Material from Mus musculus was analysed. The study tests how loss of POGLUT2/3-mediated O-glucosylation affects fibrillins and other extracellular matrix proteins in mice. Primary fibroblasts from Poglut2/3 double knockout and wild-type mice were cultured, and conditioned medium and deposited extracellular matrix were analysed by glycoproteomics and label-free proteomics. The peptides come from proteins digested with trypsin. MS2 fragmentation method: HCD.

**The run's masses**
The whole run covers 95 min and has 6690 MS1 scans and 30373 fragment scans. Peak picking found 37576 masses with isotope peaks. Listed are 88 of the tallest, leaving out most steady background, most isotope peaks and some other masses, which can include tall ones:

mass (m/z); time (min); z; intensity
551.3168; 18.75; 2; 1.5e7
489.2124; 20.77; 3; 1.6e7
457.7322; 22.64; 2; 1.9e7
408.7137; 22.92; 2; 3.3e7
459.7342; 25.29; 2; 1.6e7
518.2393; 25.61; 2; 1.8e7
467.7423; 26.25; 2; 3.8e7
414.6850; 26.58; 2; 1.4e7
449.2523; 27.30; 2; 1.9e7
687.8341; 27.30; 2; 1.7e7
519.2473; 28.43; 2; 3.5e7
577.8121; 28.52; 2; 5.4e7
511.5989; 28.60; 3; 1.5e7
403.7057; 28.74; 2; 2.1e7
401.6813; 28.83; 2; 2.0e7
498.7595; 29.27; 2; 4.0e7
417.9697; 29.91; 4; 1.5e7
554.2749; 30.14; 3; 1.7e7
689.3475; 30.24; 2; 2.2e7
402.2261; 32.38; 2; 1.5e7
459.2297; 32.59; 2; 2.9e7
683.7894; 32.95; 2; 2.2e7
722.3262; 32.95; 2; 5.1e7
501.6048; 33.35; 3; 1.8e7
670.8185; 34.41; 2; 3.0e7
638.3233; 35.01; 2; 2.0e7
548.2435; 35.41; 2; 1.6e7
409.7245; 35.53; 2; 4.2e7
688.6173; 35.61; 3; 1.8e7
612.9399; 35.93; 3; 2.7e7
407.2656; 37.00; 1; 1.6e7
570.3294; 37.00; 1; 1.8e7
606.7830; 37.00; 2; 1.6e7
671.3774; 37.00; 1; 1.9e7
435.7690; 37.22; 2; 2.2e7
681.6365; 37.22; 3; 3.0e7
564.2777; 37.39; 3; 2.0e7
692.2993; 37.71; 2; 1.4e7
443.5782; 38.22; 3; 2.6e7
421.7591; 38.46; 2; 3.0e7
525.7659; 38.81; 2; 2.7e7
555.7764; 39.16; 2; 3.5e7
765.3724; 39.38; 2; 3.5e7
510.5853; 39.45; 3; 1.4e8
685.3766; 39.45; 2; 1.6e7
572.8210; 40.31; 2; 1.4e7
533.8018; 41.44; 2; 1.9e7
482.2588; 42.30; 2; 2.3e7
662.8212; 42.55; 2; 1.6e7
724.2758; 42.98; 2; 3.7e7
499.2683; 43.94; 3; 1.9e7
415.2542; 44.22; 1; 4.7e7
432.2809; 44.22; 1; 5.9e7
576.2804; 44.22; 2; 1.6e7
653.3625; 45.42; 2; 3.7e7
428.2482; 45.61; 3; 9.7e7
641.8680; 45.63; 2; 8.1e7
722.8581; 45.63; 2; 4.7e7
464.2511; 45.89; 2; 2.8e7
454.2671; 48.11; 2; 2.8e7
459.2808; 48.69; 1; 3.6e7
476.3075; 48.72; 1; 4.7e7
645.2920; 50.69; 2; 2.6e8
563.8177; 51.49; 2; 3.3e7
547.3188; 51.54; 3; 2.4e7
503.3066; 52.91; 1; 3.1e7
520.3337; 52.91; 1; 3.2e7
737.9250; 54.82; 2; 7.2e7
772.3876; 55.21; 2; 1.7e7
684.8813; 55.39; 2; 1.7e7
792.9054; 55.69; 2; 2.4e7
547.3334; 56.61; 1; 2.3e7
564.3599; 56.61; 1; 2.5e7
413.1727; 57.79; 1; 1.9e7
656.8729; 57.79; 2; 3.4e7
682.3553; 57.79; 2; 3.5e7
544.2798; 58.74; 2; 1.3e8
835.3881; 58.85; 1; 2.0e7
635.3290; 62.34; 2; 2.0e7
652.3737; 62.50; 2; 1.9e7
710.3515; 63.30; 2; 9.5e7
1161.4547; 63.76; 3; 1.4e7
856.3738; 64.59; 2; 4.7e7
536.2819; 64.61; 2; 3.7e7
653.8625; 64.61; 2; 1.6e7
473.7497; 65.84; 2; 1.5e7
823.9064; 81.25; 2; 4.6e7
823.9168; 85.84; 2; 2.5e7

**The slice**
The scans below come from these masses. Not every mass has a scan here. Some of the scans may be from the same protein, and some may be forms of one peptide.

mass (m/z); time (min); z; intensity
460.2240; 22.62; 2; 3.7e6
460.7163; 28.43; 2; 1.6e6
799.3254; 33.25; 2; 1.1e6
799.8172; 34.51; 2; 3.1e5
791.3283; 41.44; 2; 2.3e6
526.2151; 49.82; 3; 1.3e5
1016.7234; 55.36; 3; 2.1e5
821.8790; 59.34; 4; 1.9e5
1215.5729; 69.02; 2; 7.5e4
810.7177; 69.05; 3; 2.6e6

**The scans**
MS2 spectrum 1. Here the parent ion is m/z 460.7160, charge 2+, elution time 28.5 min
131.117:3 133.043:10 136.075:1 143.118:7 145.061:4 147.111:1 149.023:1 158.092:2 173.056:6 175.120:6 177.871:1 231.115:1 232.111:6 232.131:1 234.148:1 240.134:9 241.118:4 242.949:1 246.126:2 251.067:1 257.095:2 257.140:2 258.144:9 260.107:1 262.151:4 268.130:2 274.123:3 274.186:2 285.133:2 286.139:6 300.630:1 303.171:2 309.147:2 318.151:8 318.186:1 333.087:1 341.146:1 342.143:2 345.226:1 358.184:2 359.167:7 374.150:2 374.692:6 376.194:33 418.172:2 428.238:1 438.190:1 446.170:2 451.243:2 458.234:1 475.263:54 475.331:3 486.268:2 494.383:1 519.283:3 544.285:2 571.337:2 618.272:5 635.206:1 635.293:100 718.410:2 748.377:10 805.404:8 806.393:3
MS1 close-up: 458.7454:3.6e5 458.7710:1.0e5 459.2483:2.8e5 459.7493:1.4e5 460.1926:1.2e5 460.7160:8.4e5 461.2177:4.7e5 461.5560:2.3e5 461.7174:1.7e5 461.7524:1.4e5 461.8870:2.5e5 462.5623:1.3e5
What each peak is:
175.120  y1 +R
262.151  y2 +S
376.194  y3 +N
475.263  y4 +V
635.293  y5 +C[Carbamidomethyl]
318.151  y5++
748.377  y6 +L
374.692  y6++
805.404  y7 +G
173.056  b2 +N[Deamidated]G
286.139  b3 +L
446.170  b4 +C[Carbamidomethyl]
158.092  y1-NH3
358.184  y3-H2O
359.167  y3-NH3
458.234  y4-NH3
618.272  y5-NH3
309.147  y5-H2O++
268.130  b3-H2O
145.061  a2
258.144  a3
232.111  int. C[Carbamidomethyl]V-CO
246.126  int. LC[Carbamidomethyl]-CO
260.107  int. C[Carbamidomethyl]V
274.123  int. LC[Carbamidomethyl]
374.150  int. C[Carbamidomethyl]VN
133.043  imm(C(cam))
Peptide matches:
1) N[Deamidated]GLC[Carbamidomethyl]VNSR | 99%
Protein: Fibrillin-1 (Fbn1, Q61554)

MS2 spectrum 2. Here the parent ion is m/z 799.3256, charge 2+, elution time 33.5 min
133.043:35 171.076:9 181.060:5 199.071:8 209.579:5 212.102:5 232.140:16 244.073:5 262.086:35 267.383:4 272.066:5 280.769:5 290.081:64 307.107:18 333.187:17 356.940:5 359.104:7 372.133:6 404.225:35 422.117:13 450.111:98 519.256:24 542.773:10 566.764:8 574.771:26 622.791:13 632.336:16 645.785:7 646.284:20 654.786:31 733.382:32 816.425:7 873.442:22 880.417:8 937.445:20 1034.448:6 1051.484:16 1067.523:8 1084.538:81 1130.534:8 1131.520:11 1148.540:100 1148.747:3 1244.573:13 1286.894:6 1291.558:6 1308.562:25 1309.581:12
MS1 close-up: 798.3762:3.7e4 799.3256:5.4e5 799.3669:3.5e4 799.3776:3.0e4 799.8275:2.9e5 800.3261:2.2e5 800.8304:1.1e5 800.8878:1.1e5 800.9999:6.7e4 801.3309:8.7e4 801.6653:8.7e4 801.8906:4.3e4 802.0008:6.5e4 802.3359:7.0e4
What each peak is:
232.140  y2 +GR
333.187  y3 +T
404.225  y4 +A
519.256  y5 +D
632.336  y6 +L
733.382  y7 +T
880.417  y8 +M[Oxidation]
937.445  y9 +G
1051.484  y10 +N
1148.540  y11 +P
574.771  y11++
1308.562  y12 +C[Carbamidomethyl]
654.786  y12++
290.081  b2 +C[Carbamidomethyl]E
450.111  b3 +C[Carbamidomethyl]
816.425  y8-CH4SO
873.442  y9-CH4SO
1034.448  y10-NH3
1084.538  y11-CH4SO
1130.534  y11-H2O
1131.520  y11-NH3
542.773  y11-CH4SO++
1244.573  y12-CH4SO
622.791  y12-CH4SO++
645.785  y12-H2O++
272.066  b2-H2O
133.043  a1
262.086  a2
422.117  a3
212.102  int. PN
372.133  int. C[Carbamidomethyl]PN
Peptide matches:
1) C[Carbamidomethyl]EC[Carbamidomethyl]PNGM[Oxidation]TLDATGR | 99%
Protein: Fibrillin-1 (Fbn1, Q61554)

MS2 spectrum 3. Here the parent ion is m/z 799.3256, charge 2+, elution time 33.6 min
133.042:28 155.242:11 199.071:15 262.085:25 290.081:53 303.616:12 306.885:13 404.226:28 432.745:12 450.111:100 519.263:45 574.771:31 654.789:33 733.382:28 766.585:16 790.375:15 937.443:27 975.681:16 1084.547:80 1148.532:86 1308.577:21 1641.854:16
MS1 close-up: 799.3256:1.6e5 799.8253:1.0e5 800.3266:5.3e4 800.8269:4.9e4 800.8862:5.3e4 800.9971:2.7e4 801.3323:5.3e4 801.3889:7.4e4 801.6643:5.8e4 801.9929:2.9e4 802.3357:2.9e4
Same precursor as scan 2 and at about the same time. Recurring here: that scan's b3, y4, y7, y9, y11, y11++, y12 and y12++.
What each peak is:
404.226  y4
733.382  y7 +TLD
937.443  y9 +GM[Oxidation]
1148.532  y11 +PN
574.771  y11++
1308.577  y12 +C[Carbamidomethyl]
654.789  y12++
290.081  b2 +C[Carbamidomethyl]E
450.111  b3 +C[Carbamidomethyl]
133.042  a1
262.085  a2
Peptide matches:
1) C[Carbamidomethyl]EC[Carbamidomethyl]PNGM[Oxidation]TLDATGR | 90%
Protein: Fibrillin-1 (Fbn1, Q61554)

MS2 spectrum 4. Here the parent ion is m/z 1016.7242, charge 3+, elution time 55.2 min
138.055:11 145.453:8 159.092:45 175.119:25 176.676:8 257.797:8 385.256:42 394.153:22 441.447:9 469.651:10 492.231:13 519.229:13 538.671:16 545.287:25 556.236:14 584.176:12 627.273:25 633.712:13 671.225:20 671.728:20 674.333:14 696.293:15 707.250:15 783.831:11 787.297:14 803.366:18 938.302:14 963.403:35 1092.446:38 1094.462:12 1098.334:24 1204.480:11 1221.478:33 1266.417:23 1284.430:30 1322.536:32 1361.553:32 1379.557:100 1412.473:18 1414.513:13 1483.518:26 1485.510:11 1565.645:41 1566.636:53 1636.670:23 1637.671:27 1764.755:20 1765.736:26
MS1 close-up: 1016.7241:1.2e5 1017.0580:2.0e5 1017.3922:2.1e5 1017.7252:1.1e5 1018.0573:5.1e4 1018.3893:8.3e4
What each peak is:
175.119  y1 +R
385.256  y3 +PL
545.287  y4 +C[Carbamidomethyl]
674.333  y5 +E
803.366  y6 +E
963.403  y7 +C[Carbamidomethyl]
1092.446  y8 +E
1221.478  y9 +E
1322.536  y10 +T
1379.557  y11 +G
1565.645  y12 +W
1636.670  y13 +A
1764.755  y15 +GA
556.236  b4
627.273  b5 +A
787.297  b6 +C[Carbamidomethyl]
394.153  b6++
938.302  b7 +C[Trioxidation]
469.651  b7++
1098.334  b8 +C[Carbamidomethyl]
1284.430  b10 +SV
671.225  b11++ +G
1412.473  b12 +A
1483.518  b13 +A
1361.553  y11-H2O
492.231  b4-CH4SO
584.176  b9-H2O++
1266.417  b10-H2O
633.712  b10-H2O++
159.092  imm(W)
671.728  b11++ isotope
1566.636  y12 isotope
1637.671  y13 isotope
Peptide matches:
1) HRM[Oxidation]DAC[Carbamidomethyl]C[Trioxidation]C[Carbamidomethyl]SVGAAWGTEEC[Carbamidomethyl]EEC[Carbamidomethyl]PLR | 85%
2) H[Oxidation]RMDAC[Carbamidomethyl]C[Trioxidation]C[Carbamidomethyl]SVGAAWGTEEC[Carbamidomethyl]EEC[Carbamidomethyl]PLR | 5%
Protein: Fibrillin-1 (Fbn1, Q61554)

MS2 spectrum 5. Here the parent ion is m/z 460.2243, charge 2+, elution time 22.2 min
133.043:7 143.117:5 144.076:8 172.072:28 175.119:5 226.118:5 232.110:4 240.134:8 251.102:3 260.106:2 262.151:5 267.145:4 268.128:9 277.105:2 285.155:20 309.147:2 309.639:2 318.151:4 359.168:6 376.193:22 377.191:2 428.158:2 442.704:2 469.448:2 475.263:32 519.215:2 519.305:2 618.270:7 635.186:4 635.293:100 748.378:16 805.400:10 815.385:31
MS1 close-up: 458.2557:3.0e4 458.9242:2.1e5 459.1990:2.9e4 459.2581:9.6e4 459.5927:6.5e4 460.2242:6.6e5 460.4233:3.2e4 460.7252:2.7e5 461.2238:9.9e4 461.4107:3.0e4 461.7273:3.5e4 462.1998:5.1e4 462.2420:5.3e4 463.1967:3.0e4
Against scan 1, this peptide measures about 0.98 Da lighter. Shared peaks include scan 1's y1, y2, y3, y4, y5, y5++, y6 and y7. Moved by the same mass: scan 1's b2 to 172.072, b3 to 285.155.
What each peak is:
175.119  y1 +R
262.151  y2 +S
376.193  y3 +N
475.263  y4 +V
635.293  y5 +C[Carbamidomethyl]
318.151  y5++
748.378  y6 +L
805.400  y7 +G
172.072  b2 +NG
285.155  b3 +L
359.168  y3-NH3
618.270  y5-NH3
309.147  y5-H2O++
309.639  y5-NH3++
267.145  b3-H2O
268.128  b3-NH3
428.158  b4-NH3
144.076  a2
232.110  int. C[Carbamidomethyl]V-CO
260.106  int. C[Carbamidomethyl]V
133.043  imm(C(cam))
Peptide matches:
1) NGLC[Carbamidomethyl]VNSR | 99%
Protein: Fibrillin-1 (Fbn1, Q61554)

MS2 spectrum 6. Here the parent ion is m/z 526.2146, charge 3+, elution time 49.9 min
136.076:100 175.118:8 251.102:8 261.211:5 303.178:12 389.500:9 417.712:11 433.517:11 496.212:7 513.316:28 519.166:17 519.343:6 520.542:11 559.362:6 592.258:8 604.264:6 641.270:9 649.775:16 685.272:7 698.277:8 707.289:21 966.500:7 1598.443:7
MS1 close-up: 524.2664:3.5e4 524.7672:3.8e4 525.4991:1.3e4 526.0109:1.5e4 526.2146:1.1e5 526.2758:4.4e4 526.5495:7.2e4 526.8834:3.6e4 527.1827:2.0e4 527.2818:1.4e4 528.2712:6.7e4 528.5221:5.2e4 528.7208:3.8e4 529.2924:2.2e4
What each peak is:
175.118  y1 +R
303.178  y3 +AG
513.316  y5 +PI
592.258  y10++
649.775  y11++ +D
433.517  y11+++
707.289  y12++ +D
641.270  y11-NH3++
698.277  y12-H2O++
251.102  a2
520.542  p-NH3+++
136.076  imm(Y)
Peptide matches:
1) YDDEEC[Carbamidomethyl]TLPIAGR + a calcium ion in place of two protons (+37.947 Da) (site open) | 90%
Protein: Fibrillin-1 (Fbn1, Q61554)

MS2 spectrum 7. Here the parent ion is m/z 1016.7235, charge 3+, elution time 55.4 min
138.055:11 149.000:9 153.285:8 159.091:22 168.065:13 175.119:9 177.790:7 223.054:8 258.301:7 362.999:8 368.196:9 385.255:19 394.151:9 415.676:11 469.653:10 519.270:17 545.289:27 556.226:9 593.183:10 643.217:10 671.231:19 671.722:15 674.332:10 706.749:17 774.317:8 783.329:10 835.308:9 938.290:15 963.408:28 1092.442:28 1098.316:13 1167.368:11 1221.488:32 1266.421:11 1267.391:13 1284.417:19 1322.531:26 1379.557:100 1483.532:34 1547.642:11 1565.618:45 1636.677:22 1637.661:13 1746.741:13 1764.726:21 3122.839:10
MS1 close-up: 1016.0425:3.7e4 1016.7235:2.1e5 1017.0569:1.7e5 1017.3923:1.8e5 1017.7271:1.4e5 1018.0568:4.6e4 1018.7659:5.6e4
The same precursor as scan 4 and at about the same time. Recurring here: scan 4's y7, y8, y9, y10, y11, y12, y13 and y15.
What each peak is:
175.119  y1 +R
385.255  y3 +PL
545.289  y4 +C[Carbamidomethyl]
674.332  y5 +E
963.408  y7 +C[Carbamidomethyl]E
1092.442  y8 +E
1221.488  y9 +E
1322.531  y10 +T
1379.557  y11 +G
1565.618  y12 +W
783.329  y12++
1636.677  y13 +A
1764.726  y15 +GA
556.226  b4
394.151  b6++ +AC[Carbamidomethyl]
938.290  b7 +C[Trioxidation]
469.653  b7++
1098.316  b8 +C[Carbamidomethyl]
593.183  b9++ +S
1284.417  b10 +V
671.231  b11++ +G
706.749  b12++ +A
1483.532  b13 +A
835.308  b14++ +W
1547.642  y12-H2O
774.317  y12-H2O++
1746.741  y15-H2O
1266.421  b10-H2O
1267.391  b10-NH3
159.091  imm(W)
Peptide matches:
1) HRM[Oxidation]DAC[Carbamidomethyl]C[Trioxidation]C[Carbamidomethyl]SVGAAWGTEEC[Carbamidomethyl]EEC[Carbamidomethyl]PLR | 85%
2) H[Oxidation]RMDAC[Carbamidomethyl]C[Trioxidation]C[Carbamidomethyl]SVGAAWGTEEC[Carbamidomethyl]EEC[Carbamidomethyl]PLR | 5%
Protein: Fibrillin-1 (Fbn1, Q61554)

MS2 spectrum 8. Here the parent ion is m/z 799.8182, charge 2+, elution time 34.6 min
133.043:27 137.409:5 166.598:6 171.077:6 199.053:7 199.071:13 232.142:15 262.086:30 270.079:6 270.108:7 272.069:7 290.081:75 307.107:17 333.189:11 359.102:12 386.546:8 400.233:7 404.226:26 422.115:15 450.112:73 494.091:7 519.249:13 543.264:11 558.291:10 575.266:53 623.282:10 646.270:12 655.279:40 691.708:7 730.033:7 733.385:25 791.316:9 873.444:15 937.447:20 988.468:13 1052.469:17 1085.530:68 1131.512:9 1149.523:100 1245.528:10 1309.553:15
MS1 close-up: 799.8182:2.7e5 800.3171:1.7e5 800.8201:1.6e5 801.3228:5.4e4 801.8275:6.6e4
Against scan 2, the neutral mass is about 0.99 Da heavier. Recurring here: that scan's b2, b3, y2, y3, y4, y5, y7 and y9. Shifted by that mass, divided by the ion's charge: scan 2's y10 to 1052.469, y11 to 1149.523, y11++ to 575.266, y12 to 1309.553, y12++ to 655.279.
What each peak is:
232.142  y2 +GR
333.189  y3 +T
404.226  y4 +A
519.249  y5 +D
733.385  y7 +TL
937.447  y9 +GM[Oxidation]
1052.469  y10 +N[Deamidated]
1149.523  y11 +P
575.266  y11++
1309.553  y12 +C[Carbamidomethyl]
655.279  y12++
290.081  b2 +C[Carbamidomethyl]E
450.112  b3 +C[Carbamidomethyl]
873.444  y9-CH4SO
988.468  y10-CH4SO
1085.530  y11-CH4SO
1131.512  y11-H2O
543.264  y11-CH4SO++
623.282  y12-CH4SO++
646.270  y12-H2O++
272.069  b2-H2O
133.043  a1
262.086  a2
422.115  a3
270.108  int. PN[Deamidated]G
Peptide matches:
1) C[Carbamidomethyl]EC[Carbamidomethyl]PN[Deamidated]GM[Oxidation]TLDATGR | 99%
Protein: Fibrillin-1 (Fbn1, Q61554)

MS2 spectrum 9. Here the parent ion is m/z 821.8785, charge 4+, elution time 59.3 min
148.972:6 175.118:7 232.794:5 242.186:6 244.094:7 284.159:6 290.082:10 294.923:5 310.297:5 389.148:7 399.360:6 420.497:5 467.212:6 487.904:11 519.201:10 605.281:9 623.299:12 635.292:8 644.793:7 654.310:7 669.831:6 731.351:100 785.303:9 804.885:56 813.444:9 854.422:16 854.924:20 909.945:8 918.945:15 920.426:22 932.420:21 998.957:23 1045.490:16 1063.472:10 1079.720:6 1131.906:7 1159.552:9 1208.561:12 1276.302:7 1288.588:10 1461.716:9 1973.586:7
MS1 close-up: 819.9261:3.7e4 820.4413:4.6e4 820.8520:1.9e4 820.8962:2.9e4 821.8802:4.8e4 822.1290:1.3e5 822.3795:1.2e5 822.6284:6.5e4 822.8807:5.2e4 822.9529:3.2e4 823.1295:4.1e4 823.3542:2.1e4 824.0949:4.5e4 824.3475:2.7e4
What each peak is:
175.118  y1 +R
635.292  y5
920.426  y8 +N[Deamidated]GL
1208.561  y10 +C[Carbamidomethyl]K
654.310  y11++ +V
1461.716  y13 +PG
731.351  y13++
487.904  y13+++
804.885  y14++ +F
854.422  y15++ +V
918.945  y16++ +E
998.957  y17++ +C[Carbamidomethyl]
1063.472  y18++ +E
242.186  b2 +IK
932.420  b8
1045.490  b9 +I
1159.552  b10 +N
1288.588  b11 +E
644.793  b11++
909.945  y16-H2O++
244.094  int. NE
290.082  int. C[Carbamidomethyl]E
389.148  int. C[Carbamidomethyl]EV
854.924  y15++ isotope
Peptide matches:
1) IKGTQC[Carbamidomethyl]EDINEC[Carbamidomethyl]EVFPGVC[Carbamidomethyl]KN[Deamidated]GLC[Carbamidomethyl]VNSR | 90%
Protein: Fibrillin-1 (Fbn1, Q61554)

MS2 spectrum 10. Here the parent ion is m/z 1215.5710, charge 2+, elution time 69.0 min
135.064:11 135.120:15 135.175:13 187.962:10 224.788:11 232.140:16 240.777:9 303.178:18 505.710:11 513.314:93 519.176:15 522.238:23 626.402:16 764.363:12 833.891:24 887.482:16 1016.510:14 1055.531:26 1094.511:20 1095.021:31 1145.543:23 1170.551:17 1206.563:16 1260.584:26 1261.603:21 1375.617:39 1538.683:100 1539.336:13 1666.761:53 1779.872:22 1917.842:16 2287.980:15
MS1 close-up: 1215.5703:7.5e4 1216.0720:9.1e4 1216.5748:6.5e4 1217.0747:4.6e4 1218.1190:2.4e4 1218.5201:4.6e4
What each peak is:
232.140  y2 +GR
303.178  y3 +A
513.314  y5 +PI
626.402  y6 +L
887.482  y8 +C[Carbamidomethyl]T
1016.510  y9 +E
1145.543  y10 +E
1260.584  y11 +D
1375.617  y12 +D
1538.683  y13 +Y
1666.761  y14 +K
833.891  y14++
1779.872  y15 +L
1094.511  y18++ +TC[Carbamidomethyl]F
764.363  b6
1055.531  b8 +KY
1170.551  b9 +D
1917.842  b15
1206.563  p-H2O++
522.238  int. TC[Carbamidomethyl]FL
1095.021  y18++ isotope
Peptide matches:
1) LETC[Carbamidomethyl]FLKYDDEEC[Carbamidomethyl]TLPIAGR | 99%
Protein: Fibrillin-1 (Fbn1, Q61554)

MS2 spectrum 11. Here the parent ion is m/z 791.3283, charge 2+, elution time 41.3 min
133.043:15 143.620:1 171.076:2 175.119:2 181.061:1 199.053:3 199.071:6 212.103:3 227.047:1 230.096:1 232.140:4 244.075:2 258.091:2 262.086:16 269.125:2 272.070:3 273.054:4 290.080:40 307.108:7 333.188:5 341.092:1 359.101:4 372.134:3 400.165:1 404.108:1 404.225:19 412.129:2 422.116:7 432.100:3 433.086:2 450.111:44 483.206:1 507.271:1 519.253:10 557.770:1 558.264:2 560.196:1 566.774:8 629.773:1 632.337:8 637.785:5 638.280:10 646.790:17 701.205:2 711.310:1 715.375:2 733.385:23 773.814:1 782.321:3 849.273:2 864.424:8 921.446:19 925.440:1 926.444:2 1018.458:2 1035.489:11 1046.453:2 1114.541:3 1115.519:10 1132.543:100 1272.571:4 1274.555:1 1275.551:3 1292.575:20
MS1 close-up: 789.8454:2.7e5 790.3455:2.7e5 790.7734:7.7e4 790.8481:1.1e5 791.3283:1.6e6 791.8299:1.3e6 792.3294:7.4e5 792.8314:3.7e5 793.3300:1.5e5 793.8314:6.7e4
Compared with scan 2, the neutral mass is about 15.99 Da lighter. Shared peaks include scan 2's b2, b3, y2, y3, y4, y5, y6 and y7. Moved by the same mass, divided by the ion's charge: scan 2's y8 to 864.424, y9 to 921.446, y10 to 1035.489, y11 to 1132.543, y11++ to 566.774.
What each peak is:
175.119  y1 +R
232.140  y2 +G
333.188  y3 +T
404.225  y4 +A
519.253  y5 +D
632.337  y6 +L
733.385  y7 +T
864.424  y8 +M
921.446  y9 +G
1035.489  y10 +N
1132.543  y11 +P
566.774  y11++
1292.575  y12 +C[Carbamidomethyl]
646.790  y12++
711.310  y13++ +E
290.080  b2 +C[Carbamidomethyl]E
450.111  b3 +C[Carbamidomethyl]
849.273  b7
715.375  y7-H2O
1018.458  y10-NH3
1114.541  y11-H2O
1115.519  y11-NH3
557.770  y11-H2O++
558.264  y11-NH3++
1274.555  y12-H2O
1275.551  y12-NH3
637.785  y12-H2O++
638.280  y12-NH3++
272.070  b2-H2O
432.100  b3-H2O
701.205  b6-NH3
133.043  a1
262.086  a2
422.116  a3
782.321  p-H2O++
212.103  int. PN
230.096  int. C[Carbamidomethyl]P-CO
258.091  int. C[Carbamidomethyl]P
269.125  int. PNG
372.134  int. C[Carbamidomethyl]PN
400.165  int. PNGM
Peptide matches:
1) C[Carbamidomethyl]EC[Carbamidomethyl]PNGMTLDATGR | 99%
Protein: Fibrillin-1 (Fbn1, Q61554)

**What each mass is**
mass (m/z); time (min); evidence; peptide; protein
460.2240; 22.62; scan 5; NGLC[Carbamidomethyl]VNSR; Fbn1
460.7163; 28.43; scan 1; N[Deamidated]GLC[Carbamidomethyl]VNSR; Fbn1
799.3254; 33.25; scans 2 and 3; C[Carbamidomethyl]EC[Carbamidomethyl]PNGM[Oxidation]TLDATGR; Fbn1
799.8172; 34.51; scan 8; C[Carbamidomethyl]EC[Carbamidomethyl]PN[Deamidated]GM[Oxidation]TLDATGR; Fbn1
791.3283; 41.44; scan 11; C[Carbamidomethyl]EC[Carbamidomethyl]PNGMTLDATGR; Fbn1
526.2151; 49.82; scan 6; YDDEEC[Carbamidomethyl]TLPIAGR with a calcium ion in place of two protons (+37.947 Da) (unlocalised); Fbn1
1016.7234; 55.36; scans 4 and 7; HRM[Oxidation]DAC[Carbamidomethyl]C[Trioxidation]C[Carbamidomethyl]SVGAAWGTEEC[Carbamidomethyl]EEC[Carbamidomethyl]PLR (site uncertain); Fbn1
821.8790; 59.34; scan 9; IKGTQC[Carbamidomethyl]EDINEC[Carbamidomethyl]EVFPGVC[Carbamidomethyl]KN[Deamidated]GLC[Carbamidomethyl]VNSR; Fbn1
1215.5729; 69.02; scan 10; LETC[Carbamidomethyl]FLKYDDEEC[Carbamidomethyl]TLPIAGR; Fbn1
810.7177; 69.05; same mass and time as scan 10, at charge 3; LETC[Carbamidomethyl]FLKYDDEEC[Carbamidomethyl]TLPIAGR; Fbn1

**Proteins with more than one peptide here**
- Scans 1, 2, 3, 4, 5, 6, 7, 8, 9, 10 and 11: 6 peptides of Fibrillin-1 (Fbn1, Q61554). These scans cover residues 905-932, 937-950 and 957-1001 of its 2873 residues.